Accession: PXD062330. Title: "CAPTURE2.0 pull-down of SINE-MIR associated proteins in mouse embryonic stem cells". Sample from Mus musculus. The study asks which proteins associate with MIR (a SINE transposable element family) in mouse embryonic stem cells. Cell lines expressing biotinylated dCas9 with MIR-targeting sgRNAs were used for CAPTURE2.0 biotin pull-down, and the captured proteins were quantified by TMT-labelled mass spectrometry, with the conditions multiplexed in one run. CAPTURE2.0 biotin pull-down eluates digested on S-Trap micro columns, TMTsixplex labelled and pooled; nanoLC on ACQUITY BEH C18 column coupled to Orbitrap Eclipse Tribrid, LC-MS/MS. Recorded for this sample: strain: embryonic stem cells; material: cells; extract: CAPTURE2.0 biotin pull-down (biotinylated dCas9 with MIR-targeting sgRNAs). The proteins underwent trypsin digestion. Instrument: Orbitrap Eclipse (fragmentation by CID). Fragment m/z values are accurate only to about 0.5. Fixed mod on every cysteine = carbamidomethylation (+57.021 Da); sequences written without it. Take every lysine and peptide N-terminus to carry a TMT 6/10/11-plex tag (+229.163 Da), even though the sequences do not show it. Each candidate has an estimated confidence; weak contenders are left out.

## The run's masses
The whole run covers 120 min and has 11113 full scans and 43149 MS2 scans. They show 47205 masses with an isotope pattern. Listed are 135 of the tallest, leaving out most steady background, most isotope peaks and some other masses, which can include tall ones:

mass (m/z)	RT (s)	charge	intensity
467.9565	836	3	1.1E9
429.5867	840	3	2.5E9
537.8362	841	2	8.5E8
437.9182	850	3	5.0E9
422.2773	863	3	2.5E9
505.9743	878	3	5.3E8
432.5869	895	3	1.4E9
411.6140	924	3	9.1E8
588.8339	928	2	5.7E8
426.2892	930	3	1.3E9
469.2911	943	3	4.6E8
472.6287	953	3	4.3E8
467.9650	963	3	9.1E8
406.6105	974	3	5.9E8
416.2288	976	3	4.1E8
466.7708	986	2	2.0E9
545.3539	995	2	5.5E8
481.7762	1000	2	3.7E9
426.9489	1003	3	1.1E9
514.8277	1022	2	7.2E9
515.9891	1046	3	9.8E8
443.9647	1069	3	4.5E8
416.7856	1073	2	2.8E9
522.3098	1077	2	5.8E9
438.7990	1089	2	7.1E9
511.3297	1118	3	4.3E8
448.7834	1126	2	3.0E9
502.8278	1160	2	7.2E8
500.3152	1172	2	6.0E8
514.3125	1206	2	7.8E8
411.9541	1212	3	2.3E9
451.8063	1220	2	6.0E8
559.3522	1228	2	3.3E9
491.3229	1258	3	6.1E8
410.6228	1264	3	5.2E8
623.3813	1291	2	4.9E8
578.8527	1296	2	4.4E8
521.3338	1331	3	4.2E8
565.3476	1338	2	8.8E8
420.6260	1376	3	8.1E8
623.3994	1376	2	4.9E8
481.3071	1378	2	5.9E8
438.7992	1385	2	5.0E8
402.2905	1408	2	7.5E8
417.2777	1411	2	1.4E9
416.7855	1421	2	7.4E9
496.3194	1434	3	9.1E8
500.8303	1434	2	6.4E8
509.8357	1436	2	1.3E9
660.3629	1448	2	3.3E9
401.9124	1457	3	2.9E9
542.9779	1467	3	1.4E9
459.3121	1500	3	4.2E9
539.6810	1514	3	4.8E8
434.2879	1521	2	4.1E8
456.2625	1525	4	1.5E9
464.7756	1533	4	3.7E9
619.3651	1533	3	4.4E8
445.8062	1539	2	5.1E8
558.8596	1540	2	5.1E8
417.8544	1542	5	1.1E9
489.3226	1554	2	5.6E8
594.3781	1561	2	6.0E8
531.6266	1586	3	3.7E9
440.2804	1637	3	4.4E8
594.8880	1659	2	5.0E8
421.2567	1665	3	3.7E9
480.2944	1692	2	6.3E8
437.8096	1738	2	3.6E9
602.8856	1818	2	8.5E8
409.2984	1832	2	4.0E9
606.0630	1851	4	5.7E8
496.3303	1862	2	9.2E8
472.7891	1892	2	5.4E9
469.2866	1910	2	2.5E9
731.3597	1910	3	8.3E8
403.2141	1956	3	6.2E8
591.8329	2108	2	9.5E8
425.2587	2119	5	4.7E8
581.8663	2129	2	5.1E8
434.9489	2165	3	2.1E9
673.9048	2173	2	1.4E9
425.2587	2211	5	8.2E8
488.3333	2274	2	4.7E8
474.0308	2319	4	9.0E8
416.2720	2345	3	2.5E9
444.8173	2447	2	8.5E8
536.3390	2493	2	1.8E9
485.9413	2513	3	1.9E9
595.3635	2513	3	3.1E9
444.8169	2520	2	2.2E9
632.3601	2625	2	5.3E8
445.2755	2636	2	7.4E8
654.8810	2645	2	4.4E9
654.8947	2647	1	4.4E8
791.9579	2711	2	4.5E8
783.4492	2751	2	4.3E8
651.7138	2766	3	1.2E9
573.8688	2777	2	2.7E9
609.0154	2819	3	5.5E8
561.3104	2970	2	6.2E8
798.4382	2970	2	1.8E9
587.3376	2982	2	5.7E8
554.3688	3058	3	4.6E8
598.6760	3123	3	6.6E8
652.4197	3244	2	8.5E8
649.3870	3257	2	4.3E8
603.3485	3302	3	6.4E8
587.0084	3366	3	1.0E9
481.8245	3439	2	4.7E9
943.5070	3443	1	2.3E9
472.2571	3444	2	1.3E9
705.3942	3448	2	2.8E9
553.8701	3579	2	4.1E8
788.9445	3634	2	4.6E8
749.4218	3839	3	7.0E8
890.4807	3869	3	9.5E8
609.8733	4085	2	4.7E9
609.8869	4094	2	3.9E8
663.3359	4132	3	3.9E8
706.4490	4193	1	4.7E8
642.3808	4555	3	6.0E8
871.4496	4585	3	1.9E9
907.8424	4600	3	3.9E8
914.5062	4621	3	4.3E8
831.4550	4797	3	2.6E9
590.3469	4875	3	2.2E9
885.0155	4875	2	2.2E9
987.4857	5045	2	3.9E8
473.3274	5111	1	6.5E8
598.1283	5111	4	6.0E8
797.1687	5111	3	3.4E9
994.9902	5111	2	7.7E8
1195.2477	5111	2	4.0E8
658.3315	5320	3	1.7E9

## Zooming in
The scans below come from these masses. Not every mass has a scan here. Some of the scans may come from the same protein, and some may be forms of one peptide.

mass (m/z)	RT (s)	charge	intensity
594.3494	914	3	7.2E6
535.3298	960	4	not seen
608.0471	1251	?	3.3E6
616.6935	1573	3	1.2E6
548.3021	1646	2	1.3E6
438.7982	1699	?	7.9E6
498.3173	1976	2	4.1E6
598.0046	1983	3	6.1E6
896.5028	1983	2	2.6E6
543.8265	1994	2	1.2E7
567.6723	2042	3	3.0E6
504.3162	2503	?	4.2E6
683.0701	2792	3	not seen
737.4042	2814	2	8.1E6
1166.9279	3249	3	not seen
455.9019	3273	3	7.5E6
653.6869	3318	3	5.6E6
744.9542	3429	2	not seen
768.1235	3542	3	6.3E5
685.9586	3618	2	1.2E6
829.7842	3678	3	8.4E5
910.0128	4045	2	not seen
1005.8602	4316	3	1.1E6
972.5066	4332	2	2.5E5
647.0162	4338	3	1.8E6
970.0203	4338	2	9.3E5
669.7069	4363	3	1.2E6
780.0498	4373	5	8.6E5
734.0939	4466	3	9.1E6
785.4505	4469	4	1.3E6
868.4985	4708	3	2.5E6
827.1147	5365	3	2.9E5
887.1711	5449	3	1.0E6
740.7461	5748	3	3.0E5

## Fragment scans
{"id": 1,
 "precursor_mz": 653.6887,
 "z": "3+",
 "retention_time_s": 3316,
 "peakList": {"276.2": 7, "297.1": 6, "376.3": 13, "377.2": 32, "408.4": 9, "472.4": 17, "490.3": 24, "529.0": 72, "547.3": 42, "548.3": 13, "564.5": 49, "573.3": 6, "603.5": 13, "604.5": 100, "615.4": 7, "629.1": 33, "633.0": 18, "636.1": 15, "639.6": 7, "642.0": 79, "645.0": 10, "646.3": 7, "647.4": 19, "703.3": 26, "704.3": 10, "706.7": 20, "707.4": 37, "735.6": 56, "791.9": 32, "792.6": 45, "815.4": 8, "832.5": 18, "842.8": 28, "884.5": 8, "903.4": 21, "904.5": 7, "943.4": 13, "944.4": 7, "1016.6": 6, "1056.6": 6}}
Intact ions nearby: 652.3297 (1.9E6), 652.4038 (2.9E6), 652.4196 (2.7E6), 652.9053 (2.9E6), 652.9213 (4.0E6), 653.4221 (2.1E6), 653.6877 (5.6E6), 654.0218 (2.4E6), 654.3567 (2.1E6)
Likeliest peptide: ASMQPAQIAEGVGITTR, 99%
From: Nuclear mitotic apparatus protein 1 (Numa1, E9Q7G0)
Marked peaks: y2 276.2, y3 377.2, b6(2+) or y8-NH3(2+) 408.4, y4-H2O or b7(2+) 472.4, y4 490.3, b8(2+) 529.0, y5 547.3, y5 13C 548.3, b9(2+) 564.5, y11(2+) 573.3, b10(2+) 629.1, y6 646.3, b4 647.4, y7 703.3, y7 13C 704.3, b12(2+) 706.7, b13(2+) 735.6, b14(2+) 791.9, b6 815.4, y8 832.5, b15(2+) 842.8, y9 903.4, y9 13C 904.5, b7 943.4, b7 13C 944.4, y10 1016.6, b8 1056.6

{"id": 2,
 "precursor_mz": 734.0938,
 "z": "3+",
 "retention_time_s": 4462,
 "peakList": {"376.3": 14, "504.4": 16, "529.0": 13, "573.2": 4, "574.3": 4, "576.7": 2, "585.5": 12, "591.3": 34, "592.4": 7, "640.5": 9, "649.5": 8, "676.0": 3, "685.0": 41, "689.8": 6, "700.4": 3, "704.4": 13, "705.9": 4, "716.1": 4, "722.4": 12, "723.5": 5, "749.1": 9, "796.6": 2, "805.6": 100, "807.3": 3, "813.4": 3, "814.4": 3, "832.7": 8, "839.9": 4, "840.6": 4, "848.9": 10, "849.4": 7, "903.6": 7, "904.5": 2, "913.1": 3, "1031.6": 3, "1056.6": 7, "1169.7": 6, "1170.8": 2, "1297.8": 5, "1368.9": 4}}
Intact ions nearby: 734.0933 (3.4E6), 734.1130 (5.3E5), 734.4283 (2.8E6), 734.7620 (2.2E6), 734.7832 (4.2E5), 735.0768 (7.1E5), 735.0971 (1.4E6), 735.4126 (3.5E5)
Likeliest peptide: LQTQLNELQAQLSQK, 99%
From: Nuclear mitotic apparatus protein 1 (Numa1, E9Q7G0)
Marked peaks: y1 376.3, y2 504.4, b7(2+) 529.0, b8(2+) 585.5, y3 591.3, y3 13C 592.4, b9-H2O(2+) 640.5, b9(2+) 649.5, b10-H2O(2+) 676.0, b10(2+) 685.0, b4 700.4, y4 704.4, b11(2+) 749.1, b12(2+) 805.6, b5 813.4, y5 832.7, b13(2+) 848.9, y6 903.6, y6 13C 904.5, b14(2+) 913.1, y7 1031.6, b7 1056.6, b8 1169.7, b8 13C 1170.8, b9 1297.8, b10 1368.9

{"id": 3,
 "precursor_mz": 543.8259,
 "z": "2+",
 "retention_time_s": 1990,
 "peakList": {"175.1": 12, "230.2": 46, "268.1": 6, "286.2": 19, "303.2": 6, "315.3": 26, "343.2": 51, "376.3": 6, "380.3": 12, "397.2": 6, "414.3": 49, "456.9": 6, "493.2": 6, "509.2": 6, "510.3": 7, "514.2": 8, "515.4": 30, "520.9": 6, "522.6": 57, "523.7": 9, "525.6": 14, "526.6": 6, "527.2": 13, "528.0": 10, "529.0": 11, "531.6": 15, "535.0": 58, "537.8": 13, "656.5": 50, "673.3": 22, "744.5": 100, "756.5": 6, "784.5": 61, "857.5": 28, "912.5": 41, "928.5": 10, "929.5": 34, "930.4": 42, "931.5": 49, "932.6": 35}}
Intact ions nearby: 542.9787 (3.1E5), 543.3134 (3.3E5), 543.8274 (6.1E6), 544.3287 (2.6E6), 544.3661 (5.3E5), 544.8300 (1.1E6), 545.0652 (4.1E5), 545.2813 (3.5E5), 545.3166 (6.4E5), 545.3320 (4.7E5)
Likeliest peptide: IAELQQR, 95%
From: Nuclear mitotic apparatus protein 1 (Numa1, E9Q7G0)
Marked peaks: y1 175.1, y2-NH3 286.2, y2 303.2, a1 315.3, b1 343.2, b2-NH3 397.2, b2 414.3, a3 515.4, y4-NH3 527.2, precursor-H2O(2+) 535.0, b4 656.5, y5 673.3, y6 744.5, a5 756.5, b5 784.5, b6 912.5

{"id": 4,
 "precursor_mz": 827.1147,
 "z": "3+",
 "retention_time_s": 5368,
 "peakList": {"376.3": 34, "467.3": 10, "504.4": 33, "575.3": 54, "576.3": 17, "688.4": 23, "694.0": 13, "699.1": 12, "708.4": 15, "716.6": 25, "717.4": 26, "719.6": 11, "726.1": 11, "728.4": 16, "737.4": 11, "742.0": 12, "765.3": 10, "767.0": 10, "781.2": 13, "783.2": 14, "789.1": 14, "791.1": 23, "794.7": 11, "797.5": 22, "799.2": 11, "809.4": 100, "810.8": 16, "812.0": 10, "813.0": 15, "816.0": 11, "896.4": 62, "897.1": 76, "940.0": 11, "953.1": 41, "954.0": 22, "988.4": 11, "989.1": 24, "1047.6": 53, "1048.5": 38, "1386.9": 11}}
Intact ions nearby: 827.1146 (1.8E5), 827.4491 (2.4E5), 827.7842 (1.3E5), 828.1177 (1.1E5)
Likeliest peptide: LLSEDFLPEICNMIAQK, 90%
From: Chromatin remodeling regulator CECR2 (Cecr2, E9Q2Z1)
Marked peaks: y1 376.3, y6(2+) 467.3, y2 504.4, y3 575.3, y3 13C 576.3, y4 688.4, b10(2+) 694.0, y10-NH3(2+) or y10-H2O(2+) 708.4, b13(2+) 896.4, b14(2+) 953.1, b15(2+) 988.4, b7 1047.6, b7 13C 1048.5, b10 1386.9

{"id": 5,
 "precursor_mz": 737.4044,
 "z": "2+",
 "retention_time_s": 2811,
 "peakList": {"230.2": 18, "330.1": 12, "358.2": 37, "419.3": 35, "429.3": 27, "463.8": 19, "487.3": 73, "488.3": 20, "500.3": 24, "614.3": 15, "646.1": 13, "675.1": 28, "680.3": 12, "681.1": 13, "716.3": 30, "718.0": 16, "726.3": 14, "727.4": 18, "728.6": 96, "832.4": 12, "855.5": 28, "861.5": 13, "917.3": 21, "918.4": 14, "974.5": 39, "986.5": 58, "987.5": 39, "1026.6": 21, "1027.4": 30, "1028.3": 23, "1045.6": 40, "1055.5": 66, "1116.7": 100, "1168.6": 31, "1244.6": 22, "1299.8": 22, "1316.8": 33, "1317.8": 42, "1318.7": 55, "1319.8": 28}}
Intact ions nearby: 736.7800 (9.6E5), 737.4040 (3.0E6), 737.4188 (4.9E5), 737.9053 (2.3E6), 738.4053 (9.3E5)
Likeliest peptide: QAAGGLQAELMR, 99%
From: Nuclear mitotic apparatus protein 1 (Numa1, E9Q7G0)
Marked peaks: b1 358.2, y3 419.3, b2 429.3, b3 500.3, b5 614.3, b6 727.4, precursor-H2O(2+) 728.6, b7 855.5, y9 974.5, y10 1045.6, b9 1055.5, y11 1116.7, b10 1168.6, b11 1299.8

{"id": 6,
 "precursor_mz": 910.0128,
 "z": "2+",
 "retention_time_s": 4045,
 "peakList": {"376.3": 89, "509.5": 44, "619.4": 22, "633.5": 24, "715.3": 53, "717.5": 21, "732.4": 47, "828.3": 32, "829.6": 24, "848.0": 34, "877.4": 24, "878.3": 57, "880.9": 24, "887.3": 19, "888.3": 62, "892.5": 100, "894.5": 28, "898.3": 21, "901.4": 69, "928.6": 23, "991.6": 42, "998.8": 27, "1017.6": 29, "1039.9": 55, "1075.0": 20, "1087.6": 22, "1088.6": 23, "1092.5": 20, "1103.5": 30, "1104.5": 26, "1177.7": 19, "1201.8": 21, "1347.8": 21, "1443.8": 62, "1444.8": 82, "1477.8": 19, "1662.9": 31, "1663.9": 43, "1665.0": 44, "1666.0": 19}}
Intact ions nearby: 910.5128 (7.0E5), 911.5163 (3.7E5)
Likeliest peptide: LENELSTALQDK, 99%
From: Nuclear mitotic apparatus protein 1 (Numa1, E9Q7G0)
Marked peaks: y1 376.3, y3 619.4, b4 715.3, y4 732.4, b5 828.3, b6-NH3 898.3, precursor-H2O(2+) 901.4, y7 991.6, b8 1087.6, y10 1347.8, b11 1443.8

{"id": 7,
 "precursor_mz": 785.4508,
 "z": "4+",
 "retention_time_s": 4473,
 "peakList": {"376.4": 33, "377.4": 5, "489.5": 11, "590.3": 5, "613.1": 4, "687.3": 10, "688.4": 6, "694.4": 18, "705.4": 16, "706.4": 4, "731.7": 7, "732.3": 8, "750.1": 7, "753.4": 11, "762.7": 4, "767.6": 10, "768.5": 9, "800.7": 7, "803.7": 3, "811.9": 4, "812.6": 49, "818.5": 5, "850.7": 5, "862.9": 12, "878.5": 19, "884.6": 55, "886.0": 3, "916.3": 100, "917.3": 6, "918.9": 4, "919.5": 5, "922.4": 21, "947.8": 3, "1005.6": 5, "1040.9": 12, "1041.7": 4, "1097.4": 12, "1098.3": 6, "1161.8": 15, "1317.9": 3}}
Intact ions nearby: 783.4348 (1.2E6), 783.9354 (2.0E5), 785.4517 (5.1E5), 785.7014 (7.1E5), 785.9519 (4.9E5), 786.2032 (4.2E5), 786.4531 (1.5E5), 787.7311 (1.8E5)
Likeliest peptide: LQESPAPEKGEVLGDALQLDTLK, 99%
From: Nuclear mitotic apparatus protein 1 (Numa1, E9Q7G0)
Marked peaks: y1 376.4, y1 13C 377.4, y2 489.5, y3 590.3, b4 687.3, y4 705.4, y4 13C 706.4, b5-NH3 767.6, y5-H2O 800.7, y5 818.5, b12(2+) 862.9, b13(2+) 918.9, b14(2+) 947.8, b16(2+) 1040.9, b17(2+) 1097.4

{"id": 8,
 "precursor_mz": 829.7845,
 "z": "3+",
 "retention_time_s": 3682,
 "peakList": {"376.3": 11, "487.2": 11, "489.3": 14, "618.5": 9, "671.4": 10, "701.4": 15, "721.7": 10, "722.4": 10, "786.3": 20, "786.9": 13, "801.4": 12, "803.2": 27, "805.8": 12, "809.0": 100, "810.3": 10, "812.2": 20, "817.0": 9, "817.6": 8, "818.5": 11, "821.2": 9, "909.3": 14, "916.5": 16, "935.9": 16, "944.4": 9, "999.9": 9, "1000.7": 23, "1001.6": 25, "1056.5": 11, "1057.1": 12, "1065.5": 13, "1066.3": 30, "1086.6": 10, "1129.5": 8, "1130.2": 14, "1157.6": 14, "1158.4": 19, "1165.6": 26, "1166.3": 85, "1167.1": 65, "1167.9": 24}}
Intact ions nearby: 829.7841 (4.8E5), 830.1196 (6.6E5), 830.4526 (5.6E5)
Likeliest peptide: QELASQAERAEELGQELK, 99%
From: Nuclear mitotic apparatus protein 1 (Numa1, E9Q7G0)
Marked peaks: y1 376.3, b2 487.2, y2 489.3, y3 618.5, b4 671.4, y10(2+) 701.4, b11(2+) 721.7, b12(2+) or y5-NH3 786.3, y12(2+) 801.4, y5 803.2, y14(2+) 909.3, y6 916.5, y15(2+) 944.4, b16(2+) 999.9, b17(2+) or y17-H2O(2+) 1056.5, y17(2+) 1065.5, b8 1086.6, y8-NH3 1157.6

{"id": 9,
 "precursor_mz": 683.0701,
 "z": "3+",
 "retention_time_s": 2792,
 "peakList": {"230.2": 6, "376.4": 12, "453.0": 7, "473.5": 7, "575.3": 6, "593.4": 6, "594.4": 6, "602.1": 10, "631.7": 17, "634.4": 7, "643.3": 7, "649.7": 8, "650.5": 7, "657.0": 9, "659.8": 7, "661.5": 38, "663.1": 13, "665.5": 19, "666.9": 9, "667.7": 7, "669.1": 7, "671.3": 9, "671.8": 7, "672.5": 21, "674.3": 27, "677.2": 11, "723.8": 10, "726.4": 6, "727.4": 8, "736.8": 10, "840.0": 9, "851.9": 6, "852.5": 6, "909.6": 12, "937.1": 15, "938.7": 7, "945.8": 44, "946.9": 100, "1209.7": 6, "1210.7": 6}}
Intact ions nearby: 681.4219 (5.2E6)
Likeliest peptide: DQELASLKEQAK, 99%
From: Nuclear mitotic apparatus protein 1 (Numa1, E9Q7G0)
Marked peaks: y1 376.4, b2 473.5, y3 575.3, b3 602.1, y7(2+) 631.7, y8(2+) 666.9, b8(2+) 672.5, precursor-H2O(3+) 677.2, y9(2+) 723.8, b9(2+) 736.8, y11(2+) 851.9

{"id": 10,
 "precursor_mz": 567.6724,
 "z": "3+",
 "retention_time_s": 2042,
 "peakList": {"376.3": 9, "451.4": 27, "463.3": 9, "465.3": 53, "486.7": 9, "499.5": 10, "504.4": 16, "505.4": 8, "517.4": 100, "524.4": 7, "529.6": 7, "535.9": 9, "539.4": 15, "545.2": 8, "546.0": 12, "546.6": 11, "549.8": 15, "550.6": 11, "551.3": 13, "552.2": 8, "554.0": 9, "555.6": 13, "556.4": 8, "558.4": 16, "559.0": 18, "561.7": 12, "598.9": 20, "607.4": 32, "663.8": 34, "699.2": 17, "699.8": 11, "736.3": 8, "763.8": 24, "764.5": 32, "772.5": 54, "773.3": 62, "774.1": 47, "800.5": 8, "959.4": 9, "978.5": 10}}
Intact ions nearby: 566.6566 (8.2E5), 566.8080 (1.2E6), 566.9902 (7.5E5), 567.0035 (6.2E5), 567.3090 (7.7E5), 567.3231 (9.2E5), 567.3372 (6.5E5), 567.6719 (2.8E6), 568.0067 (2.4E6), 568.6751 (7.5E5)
Likeliest peptide: GKQEAQLLAER, 99%
From: Nuclear mitotic apparatus protein 1 (Numa1, E9Q7G0)
Marked peaks: b4(2+) 451.4, y8(2+) 465.3, b5(2+) 486.7, y9(2+) 529.6, b6(2+) 551.3, precursor-H2O(3+) 561.7, b7(2+) 607.4, b8(2+) 663.8, b3 772.5, y7 800.5

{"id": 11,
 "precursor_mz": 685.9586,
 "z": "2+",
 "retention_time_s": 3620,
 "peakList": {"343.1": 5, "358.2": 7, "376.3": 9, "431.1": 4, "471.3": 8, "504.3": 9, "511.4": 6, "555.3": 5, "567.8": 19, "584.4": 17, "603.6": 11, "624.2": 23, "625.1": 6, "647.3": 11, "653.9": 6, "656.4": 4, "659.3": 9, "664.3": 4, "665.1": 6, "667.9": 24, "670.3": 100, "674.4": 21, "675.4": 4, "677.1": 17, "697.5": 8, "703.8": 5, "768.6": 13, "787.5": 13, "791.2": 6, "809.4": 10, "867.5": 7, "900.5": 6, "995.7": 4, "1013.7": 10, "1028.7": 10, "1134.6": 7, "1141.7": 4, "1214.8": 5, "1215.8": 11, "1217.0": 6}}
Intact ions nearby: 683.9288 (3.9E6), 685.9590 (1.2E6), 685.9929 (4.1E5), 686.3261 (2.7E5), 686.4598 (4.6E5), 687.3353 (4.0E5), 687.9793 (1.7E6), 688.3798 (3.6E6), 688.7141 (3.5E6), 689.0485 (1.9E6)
Likeliest peptide: QLLLAVQK, 99%
From: Chromatin remodeling regulator CECR2 (Cecr2, E9Q2Z1)
Marked peaks: y1 376.3, b2 471.3, y2 504.3, b3 584.4, y3 603.6, y4-H2O 656.4, y4 674.4, y4 13C 675.4, precursor-H2O(2+) 677.1, b4 697.5, b5 768.6, y5 787.5, b6 867.5, y6 900.5, b7 995.7, y7 1013.7

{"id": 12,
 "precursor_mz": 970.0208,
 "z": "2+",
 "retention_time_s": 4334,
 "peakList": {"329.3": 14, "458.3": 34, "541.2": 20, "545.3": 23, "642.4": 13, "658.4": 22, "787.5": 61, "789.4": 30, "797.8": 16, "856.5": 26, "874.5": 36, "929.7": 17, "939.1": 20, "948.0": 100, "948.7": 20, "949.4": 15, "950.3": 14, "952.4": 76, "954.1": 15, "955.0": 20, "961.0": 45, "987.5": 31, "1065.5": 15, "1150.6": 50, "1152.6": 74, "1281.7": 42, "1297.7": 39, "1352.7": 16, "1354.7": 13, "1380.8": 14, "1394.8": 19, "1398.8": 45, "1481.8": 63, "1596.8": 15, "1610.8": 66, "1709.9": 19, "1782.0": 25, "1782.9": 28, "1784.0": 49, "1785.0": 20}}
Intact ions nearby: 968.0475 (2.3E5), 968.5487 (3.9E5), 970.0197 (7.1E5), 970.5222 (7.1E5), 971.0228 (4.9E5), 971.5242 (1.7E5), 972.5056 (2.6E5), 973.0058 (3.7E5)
Likeliest peptide: VESLESLYFTPTPAR, 99%
From: Nuclear mitotic apparatus protein 1 (Numa1, E9Q7G0)
Marked peaks: b1 329.3, b2 458.3, y5 541.2, b3 545.3, y6 642.4, b4 658.4, b5 787.5, y7 789.4, b6-H2O 856.5, b6 874.5, y8 952.4, precursor-H2O(2+) 961.0, b7 987.5, y9 1065.5, b8 1150.6, y10 1152.6, y11 1281.7, b9 1297.7, b10-H2O 1380.8, y12 1394.8, b10 1398.8, y13 1481.8, b12 1596.8, y14 1610.8

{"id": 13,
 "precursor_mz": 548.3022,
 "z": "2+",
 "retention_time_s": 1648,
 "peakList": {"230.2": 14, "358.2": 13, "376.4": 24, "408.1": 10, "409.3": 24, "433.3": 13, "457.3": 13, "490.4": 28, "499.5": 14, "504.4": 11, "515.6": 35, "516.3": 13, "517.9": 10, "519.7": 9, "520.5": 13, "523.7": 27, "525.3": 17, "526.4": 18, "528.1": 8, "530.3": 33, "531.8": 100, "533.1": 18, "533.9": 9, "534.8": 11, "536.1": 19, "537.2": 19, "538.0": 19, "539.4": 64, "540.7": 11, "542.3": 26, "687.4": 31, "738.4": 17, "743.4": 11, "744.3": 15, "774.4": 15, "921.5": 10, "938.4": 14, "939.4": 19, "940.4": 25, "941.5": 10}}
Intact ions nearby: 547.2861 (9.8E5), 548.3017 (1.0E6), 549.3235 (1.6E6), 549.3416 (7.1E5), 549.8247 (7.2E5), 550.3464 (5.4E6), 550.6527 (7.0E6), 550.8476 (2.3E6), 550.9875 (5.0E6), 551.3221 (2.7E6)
Likeliest peptide: QVTESFR, 99%
From: Chromatin remodeling regulator CECR2 (Cecr2, E9Q2Z1)
Marked peaks: b1 358.2, y3 409.3, b2 457.3, a3 530.3, precursor-H2O(2+) 539.4, b4 687.4, y6 738.4, b5 774.4, b6 921.5

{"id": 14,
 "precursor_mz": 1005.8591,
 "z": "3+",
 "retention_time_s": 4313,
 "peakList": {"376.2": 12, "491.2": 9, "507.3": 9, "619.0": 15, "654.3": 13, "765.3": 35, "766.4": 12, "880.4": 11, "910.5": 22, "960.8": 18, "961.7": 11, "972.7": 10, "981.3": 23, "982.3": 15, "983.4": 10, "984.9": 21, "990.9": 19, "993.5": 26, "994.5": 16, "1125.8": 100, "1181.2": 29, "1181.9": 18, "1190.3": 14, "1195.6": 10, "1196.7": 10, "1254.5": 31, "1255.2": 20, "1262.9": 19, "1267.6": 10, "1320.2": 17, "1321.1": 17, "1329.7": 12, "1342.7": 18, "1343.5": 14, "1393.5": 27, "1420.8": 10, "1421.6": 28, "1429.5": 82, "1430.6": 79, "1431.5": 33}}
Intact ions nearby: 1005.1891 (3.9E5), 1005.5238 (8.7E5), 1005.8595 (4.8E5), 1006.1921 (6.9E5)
Likeliest peptide: TCYPLESRPTLSLATITDEEMK isolated at M+2, 99%
From: Nuclear mitotic apparatus protein 1 (Numa1, E9Q7G0)
Marked peaks: y1 376.2, b2 491.2, y2 507.3, b8(2+) 619.0, b3 654.3, y4 765.3, y4 13C 766.4, y5 880.4, b15(2+) 960.8, y6 981.3, y6 13C 982.3, b6 993.5, b6 13C 994.5, y8 1195.6, b20(2+) 1254.5

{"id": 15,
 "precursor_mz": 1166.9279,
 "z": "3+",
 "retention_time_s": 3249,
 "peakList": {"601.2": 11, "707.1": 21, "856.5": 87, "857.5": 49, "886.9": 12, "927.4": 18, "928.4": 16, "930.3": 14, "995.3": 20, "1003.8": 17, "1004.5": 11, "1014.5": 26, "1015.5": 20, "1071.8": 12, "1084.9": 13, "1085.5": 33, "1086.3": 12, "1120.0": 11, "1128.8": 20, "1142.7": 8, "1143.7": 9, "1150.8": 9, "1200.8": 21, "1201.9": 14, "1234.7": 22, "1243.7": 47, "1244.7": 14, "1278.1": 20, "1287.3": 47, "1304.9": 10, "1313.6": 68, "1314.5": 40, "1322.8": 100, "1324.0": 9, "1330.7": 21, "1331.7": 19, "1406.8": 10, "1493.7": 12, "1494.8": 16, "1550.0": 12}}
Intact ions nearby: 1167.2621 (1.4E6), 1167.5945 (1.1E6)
Likeliest peptide: KLELEEPDSANSSFYSTQSAPASQANLR, 90%
From: Nuclear mitotic apparatus protein 1 (Numa1, E9Q7G0)
Marked peaks: y5 or b6(2+) 601.2, b8(2+) 707.1, y8 856.5, y8 13C 857.5, y9 927.4, b13(2+) 930.3, b14(2+) 1003.8, y10 1014.5, y10 13C 1015.5, b5 1071.8, b15(2+) 1085.5, b16(2+) 1128.8, y11 1142.7, b6 1200.8, b6 13C 1201.9, y12 1243.7, y12 13C 1244.7, b19-NH3(2+) or b19-H2O(2+) 1278.1, y13 1330.7, y13 13C 1331.7, y14 1493.7

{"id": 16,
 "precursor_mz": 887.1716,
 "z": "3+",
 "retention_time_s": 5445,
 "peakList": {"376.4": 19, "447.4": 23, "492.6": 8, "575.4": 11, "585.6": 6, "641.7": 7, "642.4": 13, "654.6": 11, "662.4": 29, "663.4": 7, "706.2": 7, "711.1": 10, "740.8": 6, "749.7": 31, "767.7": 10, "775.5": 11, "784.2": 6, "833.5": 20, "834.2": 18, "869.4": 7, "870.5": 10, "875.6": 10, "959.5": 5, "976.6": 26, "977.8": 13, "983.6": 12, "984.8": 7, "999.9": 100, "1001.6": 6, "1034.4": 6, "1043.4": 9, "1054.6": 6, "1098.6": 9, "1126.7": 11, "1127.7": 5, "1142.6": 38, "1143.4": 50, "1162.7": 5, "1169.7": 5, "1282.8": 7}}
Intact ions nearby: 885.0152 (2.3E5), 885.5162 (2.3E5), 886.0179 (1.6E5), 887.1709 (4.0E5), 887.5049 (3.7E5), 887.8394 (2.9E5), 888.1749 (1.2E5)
Likeliest peptide: QQLASLIADLQSSVSNLSQAK, 99%
From: Nuclear mitotic apparatus protein 1 (Numa1, E9Q7G0)
Marked peaks: y1 376.4, y2 447.4, b7(2+) 492.6, y3 575.4, y4 662.4, y4 13C 663.4, b12(2+) 749.7, y5 775.5, b13-H2O(2+) 784.2, b14-H2O(2+) 833.5, b6 870.5, y7-NH3 959.5, y7 976.6, y7 13C 977.8, b7 983.6, b7 13C 984.8, b17(2+) 999.9, b18(2+) 1043.4, b8 1054.6, b19-H2O(2+) or b19-NH3(2+) 1098.6, b20(2+) 1142.6, y9 1162.7, b9 1169.7, b10 1282.8

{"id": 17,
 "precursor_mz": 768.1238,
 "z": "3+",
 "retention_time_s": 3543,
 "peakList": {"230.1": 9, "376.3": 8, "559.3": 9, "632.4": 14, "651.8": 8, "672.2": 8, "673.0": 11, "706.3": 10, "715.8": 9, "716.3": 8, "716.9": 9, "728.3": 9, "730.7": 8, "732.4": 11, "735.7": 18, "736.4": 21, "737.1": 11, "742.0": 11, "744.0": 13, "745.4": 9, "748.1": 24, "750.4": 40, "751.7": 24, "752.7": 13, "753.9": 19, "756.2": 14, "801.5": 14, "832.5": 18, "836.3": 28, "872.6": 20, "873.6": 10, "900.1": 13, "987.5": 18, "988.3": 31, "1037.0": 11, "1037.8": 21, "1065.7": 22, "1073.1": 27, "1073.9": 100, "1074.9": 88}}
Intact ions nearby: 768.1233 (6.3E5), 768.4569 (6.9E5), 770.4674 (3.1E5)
Likeliest peptide: VTELEAQLKAEQQK, 99%
From: Nuclear mitotic apparatus protein 1 (Numa1, E9Q7G0)
Marked peaks: y1 376.3, b3 559.3, y3 632.4, y7(2+) 651.8, y8(2+) 716.3, b9(2+) 736.4, y9(2+) 751.7, b5 801.5, y5 832.5, b11(2+) 836.3, b6 or y11(2+) 872.6, b12(2+) 900.1, y13(2+) 987.5

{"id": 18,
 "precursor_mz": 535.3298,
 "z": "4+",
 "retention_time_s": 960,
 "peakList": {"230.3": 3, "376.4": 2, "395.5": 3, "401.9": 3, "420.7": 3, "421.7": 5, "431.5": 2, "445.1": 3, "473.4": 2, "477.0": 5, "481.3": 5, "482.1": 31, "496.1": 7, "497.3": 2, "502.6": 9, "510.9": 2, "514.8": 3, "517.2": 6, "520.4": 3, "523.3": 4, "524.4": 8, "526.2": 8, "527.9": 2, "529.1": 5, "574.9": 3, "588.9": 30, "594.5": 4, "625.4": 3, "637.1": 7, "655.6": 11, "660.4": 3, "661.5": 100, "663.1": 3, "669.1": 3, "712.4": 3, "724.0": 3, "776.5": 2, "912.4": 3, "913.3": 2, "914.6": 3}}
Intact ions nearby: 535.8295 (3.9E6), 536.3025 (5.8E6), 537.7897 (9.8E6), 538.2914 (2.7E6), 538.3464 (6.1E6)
Likeliest peptide: KQSSTADTQKK, 99%
From: Nuclear mitotic apparatus protein 1 (Numa1, E9Q7G0)
Marked peaks: y1 376.4, y4(2+) 482.1, y6(2+) 574.9, b7(2+) 588.9, y7(2+) 625.4, y8(2+) 669.1, y9(2+) 712.4, y10(2+) 776.5

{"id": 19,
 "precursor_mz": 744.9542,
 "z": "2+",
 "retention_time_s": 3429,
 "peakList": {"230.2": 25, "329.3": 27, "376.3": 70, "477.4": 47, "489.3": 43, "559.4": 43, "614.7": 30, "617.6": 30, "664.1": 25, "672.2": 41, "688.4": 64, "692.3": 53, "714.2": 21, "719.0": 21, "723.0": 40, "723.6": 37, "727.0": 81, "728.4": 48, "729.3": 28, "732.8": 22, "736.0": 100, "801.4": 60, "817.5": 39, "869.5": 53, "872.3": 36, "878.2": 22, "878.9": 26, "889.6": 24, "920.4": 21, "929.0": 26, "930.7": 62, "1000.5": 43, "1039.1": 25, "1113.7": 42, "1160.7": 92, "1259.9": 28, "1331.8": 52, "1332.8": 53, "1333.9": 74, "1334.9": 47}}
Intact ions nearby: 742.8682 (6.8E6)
Against scan 17, this peptide measures about 813.46 Da lighter. Recurring here: scan 17's b3, b5 and y1.
Likeliest peptide: VTELEAQLK, 99%
From: Nuclear mitotic apparatus protein 1 (Numa1, E9Q7G0)
Marked peaks: b1 329.3, y1 376.3, y2 489.3, b3 559.4, y3 617.6, y4 688.4, precursor-H2O(2+) 736.0, b5 801.4, y5 817.5, y6 930.7, b7 1000.5, b8 1113.7, y8 1160.7

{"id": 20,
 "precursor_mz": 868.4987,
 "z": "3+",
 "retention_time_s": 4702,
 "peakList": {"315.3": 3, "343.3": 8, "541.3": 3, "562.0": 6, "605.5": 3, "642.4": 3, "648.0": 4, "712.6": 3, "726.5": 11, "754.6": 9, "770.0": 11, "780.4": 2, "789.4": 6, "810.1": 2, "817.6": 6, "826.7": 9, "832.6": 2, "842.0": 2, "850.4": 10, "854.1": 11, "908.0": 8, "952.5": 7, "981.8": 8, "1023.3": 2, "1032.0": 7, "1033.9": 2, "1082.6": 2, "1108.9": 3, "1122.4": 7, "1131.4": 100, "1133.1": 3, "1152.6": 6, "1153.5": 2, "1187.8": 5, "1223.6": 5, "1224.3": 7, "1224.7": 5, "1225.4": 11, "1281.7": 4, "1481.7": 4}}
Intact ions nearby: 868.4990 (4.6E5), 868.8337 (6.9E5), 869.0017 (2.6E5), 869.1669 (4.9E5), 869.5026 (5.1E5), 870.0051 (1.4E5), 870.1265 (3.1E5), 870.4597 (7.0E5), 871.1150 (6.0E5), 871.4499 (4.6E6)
Compared with scan 12, this peptide measures about 664.45 Da heavier. Shared peaks include that scan's y5, y6, y7, y8, y10, y11 and y13.
Likeliest peptide: LPPKVESLESLYFTPTPAR, 99%
From: Nuclear mitotic apparatus protein 1 (Numa1, E9Q7G0)
Marked peaks: a1 315.3, b1 or y3 343.3, y5 541.3, b6(2+) 562.0, b7(2+) 605.5, y6 642.4, b9(2+) 726.5, y18(3+) 754.6, b10(2+) 770.0, y7 789.4, b11-H2O(2+) 817.6, b11(2+) 826.7, b12(2+) 908.0, y8 952.5, b13(2+) 981.8, b14-H2O(2+) 1023.3, b14(2+) 1032.0, y17(2+) 1082.6, y18(2+) or b16(2+) 1131.4, y10 1152.6, y10 13C 1153.5, y11 1281.7, y13 1481.7

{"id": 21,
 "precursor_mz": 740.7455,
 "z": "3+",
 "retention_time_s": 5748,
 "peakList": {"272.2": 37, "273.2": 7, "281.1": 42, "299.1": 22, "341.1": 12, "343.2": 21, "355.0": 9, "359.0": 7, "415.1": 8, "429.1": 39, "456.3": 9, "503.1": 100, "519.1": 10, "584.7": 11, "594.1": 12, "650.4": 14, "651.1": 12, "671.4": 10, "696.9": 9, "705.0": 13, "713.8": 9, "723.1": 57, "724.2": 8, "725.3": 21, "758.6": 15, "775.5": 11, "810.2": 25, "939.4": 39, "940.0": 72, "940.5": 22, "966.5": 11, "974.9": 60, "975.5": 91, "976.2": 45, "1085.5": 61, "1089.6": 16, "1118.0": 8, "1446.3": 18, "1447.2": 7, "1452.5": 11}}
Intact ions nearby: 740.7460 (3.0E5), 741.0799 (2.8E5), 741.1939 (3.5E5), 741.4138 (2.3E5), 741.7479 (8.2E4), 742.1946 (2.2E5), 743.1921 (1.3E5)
Likeliest peptide: FGDAASLLLSLMTSQIAPR, 90%
From: Nuclear pore complex protein Nup85 (Nup85, Q8R480)
Marked peaks: y2 272.2, y3 343.2, y4 456.3, b10-H2O(2+) 594.1, b11-H2O(2+) 650.4, y6 671.4, b12(2+) 725.3, b13(2+) 775.5, b14-H2O(2+) 810.2, b16(2+) 940.0, b17-H2O(2+) or b17-NH3(2+) 966.5, b17(2+) 975.5

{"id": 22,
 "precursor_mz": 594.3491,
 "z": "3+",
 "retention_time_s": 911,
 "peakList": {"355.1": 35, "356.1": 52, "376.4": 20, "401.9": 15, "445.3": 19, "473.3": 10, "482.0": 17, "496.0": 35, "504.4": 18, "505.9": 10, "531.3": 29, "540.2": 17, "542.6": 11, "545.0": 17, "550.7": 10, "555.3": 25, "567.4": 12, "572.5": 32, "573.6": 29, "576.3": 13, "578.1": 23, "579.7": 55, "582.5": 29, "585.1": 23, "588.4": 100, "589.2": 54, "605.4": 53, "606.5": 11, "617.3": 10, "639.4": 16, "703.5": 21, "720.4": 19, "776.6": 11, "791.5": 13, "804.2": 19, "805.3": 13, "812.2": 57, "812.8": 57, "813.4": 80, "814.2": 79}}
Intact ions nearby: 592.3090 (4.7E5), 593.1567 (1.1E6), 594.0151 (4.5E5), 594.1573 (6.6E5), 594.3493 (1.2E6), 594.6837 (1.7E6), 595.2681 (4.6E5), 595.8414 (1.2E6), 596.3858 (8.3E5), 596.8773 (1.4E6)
Likeliest peptide: KQSSTADTQK, 99%
From: Nuclear mitotic apparatus protein 1 (Numa1, E9Q7G0)
Marked peaks: y1 376.4, b3(2+) 401.9, b4(2+) 445.3, b5(2+) 496.0, y2 504.4, b6(2+) 531.3, y3 605.4, y3 13C 606.5, b8(2+) 639.4, y4 720.4, y5 791.5

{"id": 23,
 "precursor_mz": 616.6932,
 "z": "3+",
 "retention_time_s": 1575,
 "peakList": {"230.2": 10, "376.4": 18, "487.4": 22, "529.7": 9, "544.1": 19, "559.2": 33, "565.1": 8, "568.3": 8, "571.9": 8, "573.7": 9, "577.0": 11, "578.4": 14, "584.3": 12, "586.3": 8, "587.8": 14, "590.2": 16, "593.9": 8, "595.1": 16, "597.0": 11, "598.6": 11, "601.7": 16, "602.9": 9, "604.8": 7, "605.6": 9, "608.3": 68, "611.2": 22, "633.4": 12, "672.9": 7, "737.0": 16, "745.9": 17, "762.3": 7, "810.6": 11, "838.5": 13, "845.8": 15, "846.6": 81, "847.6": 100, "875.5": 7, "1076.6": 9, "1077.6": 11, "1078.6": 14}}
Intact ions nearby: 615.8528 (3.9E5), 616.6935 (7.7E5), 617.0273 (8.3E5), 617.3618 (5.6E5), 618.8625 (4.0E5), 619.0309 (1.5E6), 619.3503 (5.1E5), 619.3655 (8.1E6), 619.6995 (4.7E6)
Likeliest peptide: EQKELEQEK, 99%
From: Nuclear mitotic apparatus protein 1 (Numa1, E9Q7G0)
Marked peaks: y1 376.4, b5(2+) 544.1, b6(2+) 608.3, y3 633.4, y8(2+) 745.9, y4 762.3, y5 875.5

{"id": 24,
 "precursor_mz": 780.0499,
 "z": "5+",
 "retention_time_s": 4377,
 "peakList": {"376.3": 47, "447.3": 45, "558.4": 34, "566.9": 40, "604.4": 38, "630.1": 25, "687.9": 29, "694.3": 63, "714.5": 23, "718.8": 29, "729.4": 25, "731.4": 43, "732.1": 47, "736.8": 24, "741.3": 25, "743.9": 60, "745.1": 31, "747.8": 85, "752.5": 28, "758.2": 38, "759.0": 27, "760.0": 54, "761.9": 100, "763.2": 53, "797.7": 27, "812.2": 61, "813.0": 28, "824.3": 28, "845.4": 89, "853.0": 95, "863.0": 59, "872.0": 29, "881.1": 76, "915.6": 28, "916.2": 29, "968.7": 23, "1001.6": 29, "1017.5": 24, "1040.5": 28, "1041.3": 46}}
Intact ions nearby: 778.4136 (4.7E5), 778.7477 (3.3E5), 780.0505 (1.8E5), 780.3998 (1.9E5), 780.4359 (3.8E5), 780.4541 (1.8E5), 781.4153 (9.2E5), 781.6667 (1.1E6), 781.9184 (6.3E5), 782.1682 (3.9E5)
Likeliest peptide: LQESPAPEKGEVLGDALQLDTLKQEAAK isolated at M+1, 90%
From: Nuclear mitotic apparatus protein 1 (Numa1, E9Q7G0)
Marked peaks: y1 376.3, y2 447.3, y6(2+) 566.9, y17(3+) 758.2, y14(2+) 1001.6, b16(2+) 1040.5

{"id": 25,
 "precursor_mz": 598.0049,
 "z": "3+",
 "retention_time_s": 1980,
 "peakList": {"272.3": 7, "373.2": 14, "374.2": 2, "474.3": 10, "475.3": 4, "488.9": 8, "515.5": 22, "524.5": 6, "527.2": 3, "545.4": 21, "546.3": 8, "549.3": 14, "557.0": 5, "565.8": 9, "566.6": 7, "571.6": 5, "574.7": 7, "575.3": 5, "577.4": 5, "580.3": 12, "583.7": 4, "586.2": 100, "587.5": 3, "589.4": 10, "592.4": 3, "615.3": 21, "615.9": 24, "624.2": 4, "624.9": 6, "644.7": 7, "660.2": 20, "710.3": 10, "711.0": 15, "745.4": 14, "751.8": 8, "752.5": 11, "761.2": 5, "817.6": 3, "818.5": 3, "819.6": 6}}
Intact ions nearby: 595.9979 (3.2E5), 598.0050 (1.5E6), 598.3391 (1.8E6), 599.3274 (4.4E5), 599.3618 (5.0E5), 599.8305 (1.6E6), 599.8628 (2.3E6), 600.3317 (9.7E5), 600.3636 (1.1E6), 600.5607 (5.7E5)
Likeliest peptide: IATTTTGTATVATTPR, 99%
From: Nuclear mitotic apparatus protein 1 (Numa1, E9Q7G0)
Marked peaks: y2 272.3, y3 373.2, y3 13C 374.2, y4 474.3, y4 13C 475.3, b8(2+) 488.9, b3 or b9-H2O(2+) 515.5, b9(2+) 524.5, y5 545.4, y5 13C 546.3, b10-H2O(2+) 565.8, b12(2+) 660.2, b13(2+) 710.3, y7 745.4, b14(2+) 761.2, b6 818.5

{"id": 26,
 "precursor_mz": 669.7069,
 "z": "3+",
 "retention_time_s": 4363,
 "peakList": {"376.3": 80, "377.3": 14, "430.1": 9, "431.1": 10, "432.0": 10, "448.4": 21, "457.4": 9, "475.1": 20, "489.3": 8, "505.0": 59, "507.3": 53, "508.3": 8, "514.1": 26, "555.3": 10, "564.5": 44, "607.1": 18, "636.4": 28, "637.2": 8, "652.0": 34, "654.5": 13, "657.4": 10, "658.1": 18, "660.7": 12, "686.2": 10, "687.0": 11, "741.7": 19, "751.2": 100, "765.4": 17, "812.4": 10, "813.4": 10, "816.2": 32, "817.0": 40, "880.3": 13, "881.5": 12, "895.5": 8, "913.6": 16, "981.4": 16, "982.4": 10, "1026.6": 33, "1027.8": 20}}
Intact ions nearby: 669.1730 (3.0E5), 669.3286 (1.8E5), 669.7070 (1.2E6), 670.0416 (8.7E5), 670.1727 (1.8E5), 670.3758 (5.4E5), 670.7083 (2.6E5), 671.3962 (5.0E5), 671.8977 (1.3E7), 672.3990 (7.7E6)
Likeliest peptide: PTLSLATITDEEMK, 99%
From: Nuclear mitotic apparatus protein 1 (Numa1, E9Q7G0)
Marked peaks: y1 376.3, y1 13C 377.3, b7-H2O(2+) 448.4, b7(2+) 457.4, y2-H2O 489.3, b8-H2O(2+) 505.0, y2 507.3, y2 13C 508.3, b8(2+) 514.1, b9-H2O(2+) 555.3, b9(2+) 564.5, y3 636.4, y3 13C 637.2, b11(2+) 686.2, b12(2+) 751.2, y4 765.4, b6 812.4, b13(2+) 816.2, y5 880.3, b7-H2O 895.5, b7 913.6, y6 981.4, y6 13C 982.4, b8 1026.6, b8 13C 1027.8

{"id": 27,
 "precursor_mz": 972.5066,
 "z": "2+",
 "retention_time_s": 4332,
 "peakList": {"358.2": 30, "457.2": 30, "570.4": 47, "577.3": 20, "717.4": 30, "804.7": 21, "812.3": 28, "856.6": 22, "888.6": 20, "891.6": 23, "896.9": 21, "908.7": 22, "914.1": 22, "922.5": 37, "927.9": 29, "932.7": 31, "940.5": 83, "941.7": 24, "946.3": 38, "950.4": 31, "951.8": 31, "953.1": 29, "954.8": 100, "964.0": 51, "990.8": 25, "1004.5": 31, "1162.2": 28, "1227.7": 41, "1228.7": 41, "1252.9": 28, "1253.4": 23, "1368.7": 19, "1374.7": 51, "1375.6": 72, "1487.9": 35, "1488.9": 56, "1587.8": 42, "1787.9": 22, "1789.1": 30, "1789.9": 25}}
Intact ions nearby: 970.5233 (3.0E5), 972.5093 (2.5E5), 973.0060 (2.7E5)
Likeliest peptide: QVIFSAEQTYELMR, 99%
From: Nuclear pore complex protein Nup85 (Nup85, Q8R480)
Marked peaks: b1 358.2, b2 457.2, b3 570.4, b4 717.4, b5 804.7, y6 812.3, y7 940.5, y7 13C 941.7, precursor-H2O(2+) 964.0, b7 1004.5, y10 1227.7, a10 1368.7, y11 1374.7, y12 1487.9

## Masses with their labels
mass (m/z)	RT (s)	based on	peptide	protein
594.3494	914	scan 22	KQSSTADTQK	Numa1
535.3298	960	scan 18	KQSSTADTQKK	Numa1
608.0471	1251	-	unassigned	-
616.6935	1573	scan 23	EQKELEQEK	Numa1
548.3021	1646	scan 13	QVTESFR	Cecr2
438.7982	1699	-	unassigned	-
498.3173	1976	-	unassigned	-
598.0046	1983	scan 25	IATTTTGTATVATTPR	Numa1
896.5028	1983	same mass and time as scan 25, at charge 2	IATTTTGTATVATTPR	Numa1
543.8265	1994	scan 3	IAELQQR	Numa1
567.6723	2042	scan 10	GKQEAQLLAER	Numa1
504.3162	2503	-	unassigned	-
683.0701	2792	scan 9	DQELASLKEQAK	Numa1
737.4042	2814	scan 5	QAAGGLQAELMR	Numa1
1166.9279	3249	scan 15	KLELEEPDSANSSFYSTQSAPASQANLR	Numa1
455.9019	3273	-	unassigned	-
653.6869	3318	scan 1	ASMQPAQIAEGVGITTR	Numa1
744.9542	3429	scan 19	VTELEAQLK	Numa1
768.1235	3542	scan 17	VTELEAQLKAEQQK	Numa1
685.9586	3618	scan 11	QLLLAVQK	Cecr2
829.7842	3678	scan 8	QELASQAERAEELGQELK	Numa1
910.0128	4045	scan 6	LENELSTALQDK	Numa1
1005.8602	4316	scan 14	TCYPLESRPTLSLATITDEEMK isolated at M+2	Numa1
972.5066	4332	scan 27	QVIFSAEQTYELMR	Nup85
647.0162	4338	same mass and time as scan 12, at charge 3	VESLESLYFTPTPAR	Numa1
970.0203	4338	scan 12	VESLESLYFTPTPAR	Numa1
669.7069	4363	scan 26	PTLSLATITDEEMK	Numa1
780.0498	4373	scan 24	LQESPAPEKGEVLGDALQLDTLKQEAAK isolated at M+1	Numa1
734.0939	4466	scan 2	LQTQLNELQAQLSQK	Numa1
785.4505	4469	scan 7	LQESPAPEKGEVLGDALQLDTLK	Numa1
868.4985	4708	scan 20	LPPKVESLESLYFTPTPAR	Numa1
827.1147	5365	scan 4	LLSEDFLPEICNMIAQK	Cecr2
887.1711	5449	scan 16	QQLASLIADLQSSVSNLSQAK	Numa1
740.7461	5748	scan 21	FGDAASLLLSLMTSQIAPR	Nup85

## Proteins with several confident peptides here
- Scans 1, 2, 3, 5, 6, 7, 8, 9, 10, 12, 14, 15, 16, 17, 18, 19, 20, 22, 23, 24, 25 and 26: 22 peptides of Nuclear mitotic apparatus protein 1 (Numa1, E9Q7G0). These scans cover residues 360-371, 395-422, 442-452, 460-480, 512-523, 667-680, 747-755, 1309-1326, 1386-1397, 1571-1585, 1745-1763, 1804-1831, 1902-1908, 1918-1939, 1950-1966, 2006-2016 and 2072-2087 of its 2094 residues.
- Scans 4, 11 and 13: 3 peptides of Chromatin remodeling regulator CECR2 (Cecr2, E9Q2Z1). These scans cover residues 255-261, 274-290 and 339-346 of its 1453 residues.
- Scans 21 and 27: 2 peptides of Nuclear pore complex protein Nup85 (Nup85, Q8R480). These scans cover residues 553-571 and 589-602 of its 656 residues.